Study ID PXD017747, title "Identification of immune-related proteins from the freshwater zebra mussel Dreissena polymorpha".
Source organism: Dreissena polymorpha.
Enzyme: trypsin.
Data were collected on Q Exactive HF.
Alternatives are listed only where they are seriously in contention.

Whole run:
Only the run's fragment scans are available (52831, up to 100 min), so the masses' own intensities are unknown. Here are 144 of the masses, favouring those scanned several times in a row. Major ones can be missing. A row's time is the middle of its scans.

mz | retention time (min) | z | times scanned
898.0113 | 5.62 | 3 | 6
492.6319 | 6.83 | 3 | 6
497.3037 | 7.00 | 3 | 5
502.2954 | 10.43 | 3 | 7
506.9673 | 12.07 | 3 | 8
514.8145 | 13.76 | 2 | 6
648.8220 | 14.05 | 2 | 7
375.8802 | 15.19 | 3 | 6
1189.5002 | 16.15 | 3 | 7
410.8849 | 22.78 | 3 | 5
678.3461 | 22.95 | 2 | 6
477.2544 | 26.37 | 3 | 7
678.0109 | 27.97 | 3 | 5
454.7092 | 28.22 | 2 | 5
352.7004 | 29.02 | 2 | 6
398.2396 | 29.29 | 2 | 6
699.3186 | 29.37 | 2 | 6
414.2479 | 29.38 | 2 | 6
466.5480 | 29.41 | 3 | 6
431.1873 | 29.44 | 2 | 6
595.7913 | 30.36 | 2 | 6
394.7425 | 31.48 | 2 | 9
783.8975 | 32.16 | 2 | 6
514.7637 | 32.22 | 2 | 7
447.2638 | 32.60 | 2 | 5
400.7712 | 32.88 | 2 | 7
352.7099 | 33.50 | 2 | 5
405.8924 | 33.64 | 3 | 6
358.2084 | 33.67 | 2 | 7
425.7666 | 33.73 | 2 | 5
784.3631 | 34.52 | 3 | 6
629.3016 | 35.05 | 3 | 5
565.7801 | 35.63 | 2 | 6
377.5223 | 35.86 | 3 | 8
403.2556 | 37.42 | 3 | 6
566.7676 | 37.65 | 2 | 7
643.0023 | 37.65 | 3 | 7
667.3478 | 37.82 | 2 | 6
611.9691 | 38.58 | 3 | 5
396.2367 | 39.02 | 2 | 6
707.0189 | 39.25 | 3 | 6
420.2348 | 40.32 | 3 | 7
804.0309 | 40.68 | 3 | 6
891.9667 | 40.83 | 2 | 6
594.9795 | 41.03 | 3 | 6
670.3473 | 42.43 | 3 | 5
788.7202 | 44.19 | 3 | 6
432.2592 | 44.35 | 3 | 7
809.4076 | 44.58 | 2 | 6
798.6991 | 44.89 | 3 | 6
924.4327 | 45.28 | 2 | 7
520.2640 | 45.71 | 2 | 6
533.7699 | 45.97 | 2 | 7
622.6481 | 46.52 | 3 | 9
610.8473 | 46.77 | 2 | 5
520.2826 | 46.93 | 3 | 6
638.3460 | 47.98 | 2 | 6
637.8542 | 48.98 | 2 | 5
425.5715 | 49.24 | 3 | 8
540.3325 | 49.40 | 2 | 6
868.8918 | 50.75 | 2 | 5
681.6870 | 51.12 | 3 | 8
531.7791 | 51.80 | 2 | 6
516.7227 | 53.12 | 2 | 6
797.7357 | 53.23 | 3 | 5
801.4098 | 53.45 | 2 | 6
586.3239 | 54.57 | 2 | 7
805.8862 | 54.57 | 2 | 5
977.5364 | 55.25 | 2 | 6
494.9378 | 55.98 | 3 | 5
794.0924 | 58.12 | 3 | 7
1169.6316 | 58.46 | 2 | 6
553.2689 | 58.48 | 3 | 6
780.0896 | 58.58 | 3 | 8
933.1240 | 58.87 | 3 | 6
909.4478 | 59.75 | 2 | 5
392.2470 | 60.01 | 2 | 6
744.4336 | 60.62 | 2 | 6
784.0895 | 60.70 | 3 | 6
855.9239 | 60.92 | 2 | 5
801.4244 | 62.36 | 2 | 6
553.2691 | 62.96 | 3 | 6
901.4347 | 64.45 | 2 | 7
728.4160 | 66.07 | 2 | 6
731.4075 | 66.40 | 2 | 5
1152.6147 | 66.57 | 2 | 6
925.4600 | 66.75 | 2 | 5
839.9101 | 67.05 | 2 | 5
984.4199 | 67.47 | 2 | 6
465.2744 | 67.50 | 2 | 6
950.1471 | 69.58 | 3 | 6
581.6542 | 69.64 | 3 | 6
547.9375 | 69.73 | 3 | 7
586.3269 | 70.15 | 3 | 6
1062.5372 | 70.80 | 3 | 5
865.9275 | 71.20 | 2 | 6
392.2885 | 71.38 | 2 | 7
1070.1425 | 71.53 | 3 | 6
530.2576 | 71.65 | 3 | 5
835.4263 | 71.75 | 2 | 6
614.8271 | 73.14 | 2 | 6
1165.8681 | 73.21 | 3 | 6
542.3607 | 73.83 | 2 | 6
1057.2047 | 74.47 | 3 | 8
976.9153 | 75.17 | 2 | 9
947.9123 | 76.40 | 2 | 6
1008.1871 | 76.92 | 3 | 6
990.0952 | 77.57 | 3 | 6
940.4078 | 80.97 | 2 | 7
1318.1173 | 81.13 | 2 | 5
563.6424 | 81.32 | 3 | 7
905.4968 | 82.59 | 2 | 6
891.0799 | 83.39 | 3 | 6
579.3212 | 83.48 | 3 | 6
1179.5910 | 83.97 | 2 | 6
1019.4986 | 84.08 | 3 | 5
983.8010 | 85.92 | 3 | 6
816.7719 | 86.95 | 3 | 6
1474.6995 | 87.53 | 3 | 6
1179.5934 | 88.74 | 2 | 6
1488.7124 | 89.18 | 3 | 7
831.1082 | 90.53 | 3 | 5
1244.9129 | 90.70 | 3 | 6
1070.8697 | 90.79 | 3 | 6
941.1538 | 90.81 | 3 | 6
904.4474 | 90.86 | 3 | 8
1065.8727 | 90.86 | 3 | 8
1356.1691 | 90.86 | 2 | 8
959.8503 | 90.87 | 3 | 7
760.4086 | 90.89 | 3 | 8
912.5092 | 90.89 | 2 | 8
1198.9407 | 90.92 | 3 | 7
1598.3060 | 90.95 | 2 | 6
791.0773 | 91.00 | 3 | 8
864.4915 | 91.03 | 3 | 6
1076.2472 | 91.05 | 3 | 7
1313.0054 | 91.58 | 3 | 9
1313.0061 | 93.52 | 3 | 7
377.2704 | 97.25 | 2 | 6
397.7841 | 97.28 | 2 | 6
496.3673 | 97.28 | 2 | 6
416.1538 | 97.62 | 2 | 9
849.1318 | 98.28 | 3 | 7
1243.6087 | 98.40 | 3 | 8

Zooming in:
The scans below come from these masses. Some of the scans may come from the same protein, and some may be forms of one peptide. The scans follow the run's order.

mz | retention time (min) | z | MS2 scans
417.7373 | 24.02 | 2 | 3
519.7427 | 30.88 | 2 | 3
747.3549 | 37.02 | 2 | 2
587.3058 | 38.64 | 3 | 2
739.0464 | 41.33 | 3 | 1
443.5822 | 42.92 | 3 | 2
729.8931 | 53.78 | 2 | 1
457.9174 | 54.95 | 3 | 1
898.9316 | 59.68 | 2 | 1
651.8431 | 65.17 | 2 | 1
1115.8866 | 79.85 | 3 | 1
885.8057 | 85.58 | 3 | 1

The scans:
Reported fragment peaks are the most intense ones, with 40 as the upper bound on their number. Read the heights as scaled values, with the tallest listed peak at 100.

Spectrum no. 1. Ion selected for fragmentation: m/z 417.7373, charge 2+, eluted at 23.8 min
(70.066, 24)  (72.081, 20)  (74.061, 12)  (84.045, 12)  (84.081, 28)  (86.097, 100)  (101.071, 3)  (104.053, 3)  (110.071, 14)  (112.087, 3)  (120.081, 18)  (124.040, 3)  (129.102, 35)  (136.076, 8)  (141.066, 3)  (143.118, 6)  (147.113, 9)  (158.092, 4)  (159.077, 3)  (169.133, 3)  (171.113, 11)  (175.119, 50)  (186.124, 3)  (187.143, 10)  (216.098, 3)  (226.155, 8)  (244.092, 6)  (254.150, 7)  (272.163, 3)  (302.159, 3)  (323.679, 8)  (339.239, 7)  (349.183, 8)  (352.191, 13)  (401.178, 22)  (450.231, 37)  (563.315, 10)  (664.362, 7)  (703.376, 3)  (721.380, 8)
Leading candidate: LGTLTSSR
Conf.: 99%
Source protein: F-actin cross-linking protein (DPMN_090261, A0A9D4KXE1)
Peaks accounted for:
(70.066, 24)(n/a)  (72.081, 20)(n/a)  (74.061, 12)(immonium T)  (84.045, 12)(n/a)  (84.081, 28)(n/a)  (86.097, 100)(immonium L/I)  (101.071, 3)(n/a)  (104.053, 3)(n/a)  (110.071, 14)(n/a)  (112.087, 3)(immonium R-NH3)  (120.081, 18)(n/a)  (124.040, 3)(n/a)  (129.102, 35)(n/a)  (136.076, 8)(n/a)  (141.066, 3)(int. GT-H2O)  (143.118, 6)(a2)  (147.113, 9)(n/a)  (158.092, 4)(y1-NH3)  (159.077, 3)(int. GT)  (169.133, 3)(n/a)  (171.113, 11)(b2)  (175.119, 50)(y1)  (186.124, 3)(n/a)  (187.143, 10)(n/a)  (216.098, 3)(n/a)  (226.155, 8)(n/a)  (244.092, 6)(n/a)  (254.150, 7)(b3-H2O)  (272.163, 3)(b3)  (302.159, 3)(n/a)  (323.679, 8)(y6-H2O^2)  (339.239, 7)(n/a)  (349.183, 8)(y3)  (352.191, 13)(y7-H2O^2)  (401.178, 22)(n/a)  (450.231, 37)(y4)  (563.315, 10)(y5)  (664.362, 7)(y6)  (703.376, 3)(y7-H2O)  (721.380, 8)(y7)

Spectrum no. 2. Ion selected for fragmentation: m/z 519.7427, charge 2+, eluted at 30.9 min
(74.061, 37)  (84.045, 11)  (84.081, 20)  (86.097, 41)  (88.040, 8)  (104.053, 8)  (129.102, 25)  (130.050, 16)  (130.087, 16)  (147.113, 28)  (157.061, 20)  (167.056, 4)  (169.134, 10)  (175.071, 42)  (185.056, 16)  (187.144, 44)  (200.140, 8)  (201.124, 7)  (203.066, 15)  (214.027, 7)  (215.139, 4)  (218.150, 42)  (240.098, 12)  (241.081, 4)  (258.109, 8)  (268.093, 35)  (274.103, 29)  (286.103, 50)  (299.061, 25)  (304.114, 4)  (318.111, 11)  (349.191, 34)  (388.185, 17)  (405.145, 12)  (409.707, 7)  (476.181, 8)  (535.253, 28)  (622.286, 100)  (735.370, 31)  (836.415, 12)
Leading candidate: DSTLSGEMAK
Conf.: 99%
Source protein: F-actin cross-linking protein (DPMN_090261, A0A9D4KXE1)
Peaks accounted for:
(74.061, 37)(immonium T)  (84.045, 11)(immonium E-H2O)  (84.081, 20)(immonium K-NH3)  (86.097, 41)(immonium L/I)  (88.040, 8)(a1)  (104.053, 8)(immonium M)  (129.102, 25)(y1-H2O)  (130.050, 16)(n/a)  (130.087, 16)(y1-NH3)  (147.113, 28)(y1)  (157.061, 20)(n/a)  (167.056, 4)(n/a)  (169.134, 10)(n/a)  (175.071, 42)(a2)  (185.056, 16)(b2-H2O)  (187.144, 44)(int. TL-CO)  (200.140, 8)(y2-H2O)  (201.124, 7)(y2-NH3)  (203.066, 15)(b2)  (214.027, 7)(n/a)  (215.139, 4)(int. TL)  (218.150, 42)(y2)  (240.098, 12)(n/a)  (241.081, 4)(n/a)  (258.109, 8)(n/a)  (268.093, 35)(n/a)  (274.103, 29)(int. SGE)  (286.103, 50)(b3-H2O)  (299.061, 25)(n/a)  (304.114, 4)(b3)  (318.111, 11)(int. GEM)  (349.191, 34)(y3)  (388.185, 17)(n/a)  (405.145, 12)(int. SGEM)  (409.707, 7)(y8-H2O^2)  (476.181, 8)(n/a)  (535.253, 28)(y5)  (622.286, 100)(y6)  (735.370, 31)(y7)  (836.415, 12)(y8)

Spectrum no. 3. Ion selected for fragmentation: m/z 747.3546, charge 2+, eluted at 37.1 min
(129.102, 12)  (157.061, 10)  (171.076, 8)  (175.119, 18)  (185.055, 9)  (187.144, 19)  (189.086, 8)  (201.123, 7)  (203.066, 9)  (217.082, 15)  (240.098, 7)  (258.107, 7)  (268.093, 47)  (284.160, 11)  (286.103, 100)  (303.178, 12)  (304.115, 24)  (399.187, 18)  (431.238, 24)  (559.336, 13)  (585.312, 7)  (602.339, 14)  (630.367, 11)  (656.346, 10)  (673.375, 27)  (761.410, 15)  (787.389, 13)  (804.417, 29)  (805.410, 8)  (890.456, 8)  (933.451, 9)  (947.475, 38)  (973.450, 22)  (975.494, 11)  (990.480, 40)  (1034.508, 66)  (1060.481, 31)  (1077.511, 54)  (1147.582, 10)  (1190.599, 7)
Against scan 2, the neutral mass is about 455.22 Da heavier. The peaks in common include that scan's b2 and b3. Moved by the same mass: scan 2's y1 to 602.34 (y4 here), y2 to 673.38 (y5 here), y3 to 804.42 (y6 here), y5 to 990.48 (y8 here), y6 to 1077.51 (y9 here).
Leading candidate: DSTLSGEMAK[+43.0058]QQR
Conf.: 90%
Source protein: F-actin cross-linking protein (DPMN_090261, A0A9D4KXE1)
Peaks accounted for:
(129.102, 12)(n/a)  (157.061, 10)(n/a)  (171.076, 8)(int. ST-H2O)  (175.119, 18)(y1)  (185.055, 9)(b2-H2O)  (187.144, 19)(n/a)  (189.086, 8)(int. ST)  (201.123, 7)(int. LS)  (203.066, 9)(b2)  (217.082, 15)(n/a)  (240.098, 7)(n/a)  (258.107, 7)(n/a)  (268.093, 47)(n/a)  (284.160, 11)(n/a)  (286.103, 100)(b3-H2O)  (303.178, 12)(y2)  (304.115, 24)(b3)  (399.187, 18)(b4-H2O)  (431.238, 24)(y3)  (559.336, 13)(n/a)  (585.312, 7)(y4-NH3)  (602.339, 14)(y4)  (630.367, 11)(n/a)  (656.346, 10)(y5-NH3)  (673.375, 27)(y5)  (761.410, 15)(n/a)  (787.389, 13)(y6-NH3)  (804.417, 29)(y6)  (805.410, 8)(n/a)  (890.456, 8)(n/a)  (933.451, 9)(y7)  (947.475, 38)(n/a)  (973.450, 22)(y8-NH3)  (975.494, 11)(n/a)  (990.480, 40)(y8)  (1034.508, 66)(n/a)  (1060.481, 31)(y9-NH3)  (1077.511, 54)(y9)  (1147.582, 10)(n/a)  (1190.599, 7)(y10)

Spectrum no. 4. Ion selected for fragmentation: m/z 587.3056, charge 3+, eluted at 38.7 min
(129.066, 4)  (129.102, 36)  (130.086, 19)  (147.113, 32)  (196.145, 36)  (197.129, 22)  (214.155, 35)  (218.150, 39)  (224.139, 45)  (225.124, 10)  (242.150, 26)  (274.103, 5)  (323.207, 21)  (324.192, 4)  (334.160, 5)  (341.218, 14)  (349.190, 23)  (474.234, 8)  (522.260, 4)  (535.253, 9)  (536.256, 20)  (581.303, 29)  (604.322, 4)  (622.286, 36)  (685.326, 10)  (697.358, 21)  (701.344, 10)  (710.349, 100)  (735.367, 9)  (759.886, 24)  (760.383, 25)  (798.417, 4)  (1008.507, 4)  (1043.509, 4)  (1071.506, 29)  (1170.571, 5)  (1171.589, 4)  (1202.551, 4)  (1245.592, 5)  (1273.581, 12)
Against scan 2, this peptide measures about 721.42 Da heavier. The peaks in common include scan 2's y1, y2, y3, y5, y6 and y7.
Leading candidate: QLVPQRDSTLSGEMAK
Conf.: 99%
Source protein: F-actin cross-linking protein (DPMN_090261, A0A9D4KXE1)
Peaks accounted for:
(129.066, 4)(n/a)  (129.102, 36)(y1-H2O)  (130.086, 19)(y1-NH3)  (147.113, 32)(y1)  (196.145, 36)(n/a)  (197.129, 22)(int. VP)  (214.155, 35)(a2)  (218.150, 39)(y2)  (224.139, 45)(b2-H2O)  (225.124, 10)(b2-NH3)  (242.150, 26)(b2)  (274.103, 5)(int. SGE)  (323.207, 21)(b3-H2O)  (324.192, 4)(b3-NH3)  (334.160, 5)(n/a)  (341.218, 14)(b3)  (349.190, 23)(y3)  (474.234, 8)(n/a)  (522.260, 4)(n/a)  (535.253, 9)(y5)  (536.256, 20)(n/a)  (581.303, 29)(precursor-H2O^3)  (604.322, 4)(b11-H2O^2)  (622.286, 36)(y6)  (685.326, 10)(int. PQRDST)  (697.358, 21)(b13-H2O^2)  (701.344, 10)(y13-H2O^2)  (710.349, 100)(y13^2)  (735.367, 9)(y7)  (759.886, 24)(y14^2)  (760.383, 25)(y14^2+i)  (798.417, 4)(n/a)  (1008.507, 4)(b9-NH3)  (1043.509, 4)(n/a)  (1071.506, 29)(n/a)  (1170.571, 5)(n/a)  (1171.589, 4)(n/a)  (1202.551, 4)(n/a)  (1245.592, 5)(n/a)  (1273.581, 12)(n/a)

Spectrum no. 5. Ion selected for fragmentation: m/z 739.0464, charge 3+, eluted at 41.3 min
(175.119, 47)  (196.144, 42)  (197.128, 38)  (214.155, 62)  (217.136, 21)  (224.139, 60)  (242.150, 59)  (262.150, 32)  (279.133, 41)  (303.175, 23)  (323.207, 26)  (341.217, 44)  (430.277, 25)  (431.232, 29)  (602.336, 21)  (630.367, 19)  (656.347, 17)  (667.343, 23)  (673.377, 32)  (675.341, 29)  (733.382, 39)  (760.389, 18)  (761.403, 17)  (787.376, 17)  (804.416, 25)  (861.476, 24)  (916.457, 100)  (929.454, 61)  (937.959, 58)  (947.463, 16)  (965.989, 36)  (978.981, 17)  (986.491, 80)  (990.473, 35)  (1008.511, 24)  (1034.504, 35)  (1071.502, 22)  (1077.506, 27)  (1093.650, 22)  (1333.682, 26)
Against scan 3, the neutral mass is about 721.42 Da heavier. Recurring here: scan 3's y1, y2, y3, y4, y5, y6, y8 and y9.
Leading candidate: QLVPQRDSTLSGEMAK[+43.0058]QQR
Conf.: 90%
Source protein: F-actin cross-linking protein (DPMN_090261, A0A9D4KXE1)
Peaks accounted for:
(175.119, 47)(y1)  (196.144, 42)(n/a)  (197.128, 38)(int. VP)  (214.155, 62)(a2)  (217.136, 21)(n/a)  (224.139, 60)(b2-H2O)  (242.150, 59)(b2)  (262.150, 32)(n/a)  (279.133, 41)(n/a)  (303.175, 23)(y2)  (323.207, 26)(b3-H2O)  (341.217, 44)(b3)  (430.277, 25)(n/a)  (431.232, 29)(y3)  (602.336, 21)(y4)  (630.367, 19)(n/a)  (656.347, 17)(y5-NH3)  (667.343, 23)(n/a)  (673.377, 32)(y5)  (675.341, 29)(n/a)  (733.382, 39)(precursor-NH3^3)  (760.389, 18)(n/a)  (761.403, 17)(n/a)  (787.376, 17)(y6-NH3)  (804.416, 25)(y6)  (861.476, 24)(n/a)  (916.457, 100)(n/a)  (929.454, 61)(y16-NH3^2)  (937.959, 58)(y16^2)  (947.463, 16)(n/a)  (965.989, 36)(n/a)  (978.981, 17)(y17-NH3^2)  (986.491, 80)(n/a)  (990.473, 35)(y8)  (1008.511, 24)(b9-NH3)  (1034.504, 35)(n/a)  (1071.502, 22)(n/a)  (1077.506, 27)(y9)  (1093.650, 22)(n/a)  (1333.682, 26)(n/a)

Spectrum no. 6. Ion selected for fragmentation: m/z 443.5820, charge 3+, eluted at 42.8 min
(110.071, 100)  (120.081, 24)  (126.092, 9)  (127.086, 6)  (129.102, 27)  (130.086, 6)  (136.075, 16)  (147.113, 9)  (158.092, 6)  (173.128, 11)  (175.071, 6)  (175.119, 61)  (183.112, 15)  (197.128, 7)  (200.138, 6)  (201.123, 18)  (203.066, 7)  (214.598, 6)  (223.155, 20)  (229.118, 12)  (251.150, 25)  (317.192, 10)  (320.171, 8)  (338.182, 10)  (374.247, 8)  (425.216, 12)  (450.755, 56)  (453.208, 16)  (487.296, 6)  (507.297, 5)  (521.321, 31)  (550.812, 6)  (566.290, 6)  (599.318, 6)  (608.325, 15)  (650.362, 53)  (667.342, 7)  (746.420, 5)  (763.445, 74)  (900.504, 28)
Leading candidate: IDSLHLEFAKR
Conf.: 99%
Source protein: F-actin cross-linking protein (DPMN_090261, A0A9D4KXE1)
Peaks accounted for:
(110.071, 100)(immonium H)  (120.081, 24)(immonium F)  (126.092, 9)(n/a)  (127.086, 6)(n/a)  (129.102, 27)(n/a)  (130.086, 6)(n/a)  (136.075, 16)(n/a)  (147.113, 9)(n/a)  (158.092, 6)(y1-NH3)  (173.128, 11)(n/a)  (175.071, 6)(int. DS-CO)  (175.119, 61)(y1)  (183.112, 15)(n/a)  (197.128, 7)(n/a)  (200.138, 6)(int. AK)  (201.123, 18)(a2)  (203.066, 7)(int. DS)  (214.598, 6)(n/a)  (223.155, 20)(int. LH-CO)  (229.118, 12)(b2)  (251.150, 25)(int. LH)  (317.192, 10)(n/a)  (320.171, 8)(int. SLH-H2O)  (338.182, 10)(int. SLH)  (374.247, 8)(y3)  (425.216, 12)(n/a)  (450.755, 56)(y7^2)  (453.208, 16)(int. DSLH)  (487.296, 6)(n/a)  (507.297, 5)(y8^2)  (521.321, 31)(y4)  (550.812, 6)(y9^2)  (566.290, 6)(b5)  (599.318, 6)(y10-H2O^2)  (608.325, 15)(y10^2)  (650.362, 53)(y5)  (667.342, 7)(n/a)  (746.420, 5)(y6-NH3)  (763.445, 74)(y6)  (900.504, 28)(y7)

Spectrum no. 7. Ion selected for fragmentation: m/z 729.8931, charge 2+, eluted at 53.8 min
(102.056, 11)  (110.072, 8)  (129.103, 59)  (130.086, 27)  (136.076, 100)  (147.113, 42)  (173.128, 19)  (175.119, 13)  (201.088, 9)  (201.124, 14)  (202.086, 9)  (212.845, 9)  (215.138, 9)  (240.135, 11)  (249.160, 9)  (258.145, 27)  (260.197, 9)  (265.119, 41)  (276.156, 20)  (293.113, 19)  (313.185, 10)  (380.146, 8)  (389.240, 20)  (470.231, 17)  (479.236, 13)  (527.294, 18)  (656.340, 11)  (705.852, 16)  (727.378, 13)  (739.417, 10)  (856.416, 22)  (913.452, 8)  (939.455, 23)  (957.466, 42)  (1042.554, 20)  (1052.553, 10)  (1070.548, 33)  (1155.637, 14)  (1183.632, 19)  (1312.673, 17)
Leading candidate: RAALDEAETILEK
Conf.: 99%
Source protein: F-actin cross-linking protein (DPMN_090261, A0A9D4KXE1)
Peaks accounted for:
(102.056, 11)(immonium E)  (110.072, 8)(n/a)  (129.103, 59)(y1-H2O)  (130.086, 27)(y1-NH3)  (136.076, 100)(n/a)  (147.113, 42)(y1)  (173.128, 19)(n/a)  (175.119, 13)(n/a)  (201.088, 9)(int. EA)  (201.124, 14)(n/a)  (202.086, 9)(n/a)  (212.845, 9)(n/a)  (215.138, 9)(int. TI)  (240.135, 11)(n/a)  (249.160, 9)(n/a)  (258.145, 27)(y2-H2O)  (260.197, 9)(n/a)  (265.119, 41)(n/a)  (276.156, 20)(y2)  (293.113, 19)(n/a)  (313.185, 10)(n/a)  (380.146, 8)(n/a)  (389.240, 20)(y3)  (470.231, 17)(b9-H2O^2)  (479.236, 13)(b9^2)  (527.294, 18)(b5)  (656.340, 11)(b6)  (705.852, 16)(n/a)  (727.378, 13)(b7)  (739.417, 10)(n/a)  (856.416, 22)(b8)  (913.452, 8)(n/a)  (939.455, 23)(b9-H2O)  (957.466, 42)(b9)  (1042.554, 20)(a10)  (1052.553, 10)(n/a)  (1070.548, 33)(b10)  (1155.637, 14)(a11)  (1183.632, 19)(b11)  (1312.673, 17)(b12)

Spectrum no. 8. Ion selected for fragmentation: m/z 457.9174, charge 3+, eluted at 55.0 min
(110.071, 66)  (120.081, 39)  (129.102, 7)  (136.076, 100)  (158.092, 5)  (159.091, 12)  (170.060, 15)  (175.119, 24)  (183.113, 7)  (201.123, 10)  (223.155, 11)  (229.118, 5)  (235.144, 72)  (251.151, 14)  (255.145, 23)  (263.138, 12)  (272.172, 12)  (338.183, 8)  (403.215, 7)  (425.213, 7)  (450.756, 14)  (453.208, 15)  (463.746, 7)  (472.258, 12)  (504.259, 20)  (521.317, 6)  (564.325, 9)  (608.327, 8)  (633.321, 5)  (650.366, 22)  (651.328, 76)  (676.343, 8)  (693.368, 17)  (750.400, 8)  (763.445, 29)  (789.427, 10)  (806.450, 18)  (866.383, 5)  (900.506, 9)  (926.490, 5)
Relative to scan 6, this peptide measures about 43.01 Da heavier. Recurring here: that scan's b2 and y1. Shifted by that mass, divided by the ion's charge: scan 6's y4 to 564.33, y5 to 693.37, y6 to 806.45, y7^2 to 472.26.
Leading candidate: IDSLHLEFAK[+43.0058]R
Conf.: 80%
Other contenders: [+43.0058]-IDSLHLEFAKR (5%)
Source protein: F-actin cross-linking protein (DPMN_090261, A0A9D4KXE1)
Peaks accounted for (best match):
(110.071, 66)(immonium H)  (120.081, 39)(immonium F)  (129.102, 7)(n/a)  (136.076, 100)(n/a)  (158.092, 5)(y1-NH3)  (159.091, 12)(n/a)  (170.060, 15)(n/a)  (175.119, 24)(y1)  (183.113, 7)(n/a)  (201.123, 10)(a2)  (223.155, 11)(n/a)  (229.118, 5)(b2)  (235.144, 72)(n/a)  (251.151, 14)(n/a)  (255.145, 23)(n/a)  (263.138, 12)(n/a)  (272.172, 12)(n/a)  (338.183, 8)(y5-H2O^2)  (403.215, 7)(n/a)  (425.213, 7)(n/a)  (450.756, 14)(n/a)  (453.208, 15)(int. DSLH)  (463.746, 7)(y7-NH3^2)  (472.258, 12)(y7^2)  (504.259, 20)(n/a)  (521.317, 6)(n/a)  (564.325, 9)(y4)  (608.327, 8)(n/a)  (633.321, 5)(n/a)  (650.366, 22)(n/a)  (651.328, 76)(n/a)  (676.343, 8)(y5-NH3)  (693.368, 17)(y5)  (750.400, 8)(n/a)  (763.445, 29)(n/a)  (789.427, 10)(y6-NH3)  (806.450, 18)(y6)  (866.383, 5)(n/a)  (900.506, 9)(n/a)  (926.490, 5)(y7-NH3)

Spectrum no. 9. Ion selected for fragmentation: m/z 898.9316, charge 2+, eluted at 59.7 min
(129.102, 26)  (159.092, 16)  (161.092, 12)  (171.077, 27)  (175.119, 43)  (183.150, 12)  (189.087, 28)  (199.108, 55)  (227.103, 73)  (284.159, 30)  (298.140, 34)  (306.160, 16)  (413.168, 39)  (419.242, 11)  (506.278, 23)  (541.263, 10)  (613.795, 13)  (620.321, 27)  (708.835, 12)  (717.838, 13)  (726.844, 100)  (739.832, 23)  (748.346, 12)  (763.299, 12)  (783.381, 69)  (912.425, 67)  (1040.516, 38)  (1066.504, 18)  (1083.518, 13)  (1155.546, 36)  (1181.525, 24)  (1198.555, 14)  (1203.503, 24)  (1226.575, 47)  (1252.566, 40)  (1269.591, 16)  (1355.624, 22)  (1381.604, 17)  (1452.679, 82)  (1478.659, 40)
Leading candidate: no peptide assigned

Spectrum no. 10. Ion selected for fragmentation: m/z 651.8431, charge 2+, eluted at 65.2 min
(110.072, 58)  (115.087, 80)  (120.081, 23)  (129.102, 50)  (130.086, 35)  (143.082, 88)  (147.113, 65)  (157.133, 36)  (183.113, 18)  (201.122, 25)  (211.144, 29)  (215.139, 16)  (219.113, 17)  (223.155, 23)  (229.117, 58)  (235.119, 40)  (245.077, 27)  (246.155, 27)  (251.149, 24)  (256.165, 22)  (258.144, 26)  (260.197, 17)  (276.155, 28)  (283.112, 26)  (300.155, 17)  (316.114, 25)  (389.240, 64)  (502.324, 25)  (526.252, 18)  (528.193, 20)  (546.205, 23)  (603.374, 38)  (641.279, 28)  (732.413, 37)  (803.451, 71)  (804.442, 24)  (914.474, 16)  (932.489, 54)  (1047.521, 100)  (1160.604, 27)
Against scan 7, the neutral mass is about 156.10 Da lighter. The peaks in common include scan 7's y1, y2 and y3.
Leading candidate: AALDEAETILEK
Conf.: 99%
Source protein: F-actin cross-linking protein (DPMN_090261, A0A9D4KXE1)
Peaks accounted for:
(110.072, 58)(n/a)  (115.087, 80)(a2)  (120.081, 23)(n/a)  (129.102, 50)(y1-H2O)  (130.086, 35)(y1-NH3)  (143.082, 88)(b2)  (147.113, 65)(y1)  (157.133, 36)(n/a)  (183.113, 18)(n/a)  (201.122, 25)(int. LD-CO)  (211.144, 29)(n/a)  (215.139, 16)(int. TI)  (219.113, 17)(n/a)  (223.155, 23)(n/a)  (229.117, 58)(int. LD)  (235.119, 40)(n/a)  (245.077, 27)(int. DE)  (246.155, 27)(n/a)  (251.149, 24)(n/a)  (256.165, 22)(b3)  (258.144, 26)(y2-H2O)  (260.197, 17)(n/a)  (276.155, 28)(y2)  (283.112, 26)(n/a)  (300.155, 17)(int. ALD)  (316.114, 25)(int. DEA)  (389.240, 64)(y3)  (502.324, 25)(y4)  (526.252, 18)(n/a)  (528.193, 20)(n/a)  (546.205, 23)(n/a)  (603.374, 38)(y5)  (641.279, 28)(n/a)  (732.413, 37)(y6)  (803.451, 71)(y7)  (804.442, 24)(n/a)  (914.474, 16)(y8-H2O)  (932.489, 54)(y8)  (1047.521, 100)(y9)  (1160.604, 27)(y10)

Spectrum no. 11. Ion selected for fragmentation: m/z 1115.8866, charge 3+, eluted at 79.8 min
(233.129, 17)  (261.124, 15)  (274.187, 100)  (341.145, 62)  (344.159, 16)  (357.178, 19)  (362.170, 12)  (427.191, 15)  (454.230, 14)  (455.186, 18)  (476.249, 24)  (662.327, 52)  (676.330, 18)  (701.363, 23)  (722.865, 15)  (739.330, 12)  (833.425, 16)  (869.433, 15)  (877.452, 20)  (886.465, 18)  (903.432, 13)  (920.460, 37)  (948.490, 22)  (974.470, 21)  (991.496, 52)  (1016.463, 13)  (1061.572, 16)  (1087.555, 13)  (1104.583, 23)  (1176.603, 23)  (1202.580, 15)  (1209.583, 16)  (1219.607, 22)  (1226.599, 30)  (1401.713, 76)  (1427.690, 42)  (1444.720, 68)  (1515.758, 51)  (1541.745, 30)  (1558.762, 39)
Leading candidate: LSSSIGINNPENPYTTVNPQDIASK[+43.0058]WSDVR
Conf.: 40%
Source protein: F-actin cross-linking protein (DPMN_090261, A0A9D4KXE1), if the peptide is right
Peaks accounted for:
(233.129, 17)(int. PY-CO)  (261.124, 15)(int. PY)  (274.187, 100)(y2)  (341.145, 62)(int. NPE)  (344.159, 16)(int. PYT-H2O)  (357.178, 19)(b4-H2O)  (362.170, 12)(int. PYT)  (427.191, 15)(n/a)  (454.230, 14)(int. PQDI)  (455.186, 18)(int. NNPE)  (476.249, 24)(y4)  (662.327, 52)(y5)  (676.330, 18)(int. PYTTVN)  (701.363, 23)(n/a)  (722.865, 15)(y12^2)  (739.330, 12)(n/a)  (833.425, 16)(y6)  (869.433, 15)(b9-NH3)  (877.452, 20)(n/a)  (886.465, 18)(b9)  (903.432, 13)(y7-NH3)  (920.460, 37)(y7)  (948.490, 22)(n/a)  (974.470, 21)(y8-NH3)  (991.496, 52)(y8)  (1016.463, 13)(n/a)  (1061.572, 16)(n/a)  (1087.555, 13)(y9-NH3)  (1104.583, 23)(y9)  (1176.603, 23)(n/a)  (1202.580, 15)(y10-NH3)  (1209.583, 16)(b12-NH3)  (1219.607, 22)(y10)  (1226.599, 30)(b12)  (1401.713, 76)(n/a)  (1427.690, 42)(y12-NH3)  (1444.720, 68)(y12)  (1515.758, 51)(n/a)  (1541.745, 30)(y13-NH3)  (1558.762, 39)(y13)

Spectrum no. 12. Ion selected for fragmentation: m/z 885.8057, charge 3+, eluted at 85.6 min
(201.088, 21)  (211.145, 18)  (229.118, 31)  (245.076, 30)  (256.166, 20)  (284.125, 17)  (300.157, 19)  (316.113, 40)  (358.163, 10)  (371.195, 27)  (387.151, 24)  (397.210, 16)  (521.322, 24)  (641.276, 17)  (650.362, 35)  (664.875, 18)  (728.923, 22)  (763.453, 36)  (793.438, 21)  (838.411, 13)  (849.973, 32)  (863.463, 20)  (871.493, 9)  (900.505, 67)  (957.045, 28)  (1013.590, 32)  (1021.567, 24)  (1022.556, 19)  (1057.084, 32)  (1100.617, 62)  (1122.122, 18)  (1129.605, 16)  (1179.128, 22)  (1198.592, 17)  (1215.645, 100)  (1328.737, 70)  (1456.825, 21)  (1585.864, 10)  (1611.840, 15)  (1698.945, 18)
Leading candidate: none found

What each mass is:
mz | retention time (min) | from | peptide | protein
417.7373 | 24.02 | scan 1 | LGTLTSSR | F-actin cross-linking protein (A0A9D4KXE1)
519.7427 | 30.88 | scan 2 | DSTLSGEMAK | F-actin cross-linking protein (A0A9D4KXE1)
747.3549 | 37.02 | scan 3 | DSTLSGEMAK[+43.0058]QQR | F-actin cross-linking protein (A0A9D4KXE1)
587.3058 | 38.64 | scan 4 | QLVPQRDSTLSGEMAK | F-actin cross-linking protein (A0A9D4KXE1)
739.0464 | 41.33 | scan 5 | QLVPQRDSTLSGEMAK[+43.0058]QQR | F-actin cross-linking protein (A0A9D4KXE1)
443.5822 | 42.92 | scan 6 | IDSLHLEFAKR | F-actin cross-linking protein (A0A9D4KXE1)
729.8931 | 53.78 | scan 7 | RAALDEAETILEK | F-actin cross-linking protein (A0A9D4KXE1)
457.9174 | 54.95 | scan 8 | IDSLHLEFAK[+43.0058]R (site uncertain) | F-actin cross-linking protein (A0A9D4KXE1)
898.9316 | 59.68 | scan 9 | unknown | -
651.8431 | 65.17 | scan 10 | AALDEAETILEK | F-actin cross-linking protein (A0A9D4KXE1)
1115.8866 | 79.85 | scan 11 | LSSSIGINNPENPYTTVNPQDIASK[+43.0058]WSDVR (only a guess) | F-actin cross-linking protein (A0A9D4KXE1), if the peptide is right
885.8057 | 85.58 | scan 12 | unknown | -

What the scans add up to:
- Scans 1, 2, 3, 4, 5, 6, 7, 8 and 10: 8 peptides of F-actin cross-linking protein (DPMN_090261, A0A9D4KXE1). These scans cover residues 485-516 and 607-625 of its 927 residues. Scan 11 may belong here too.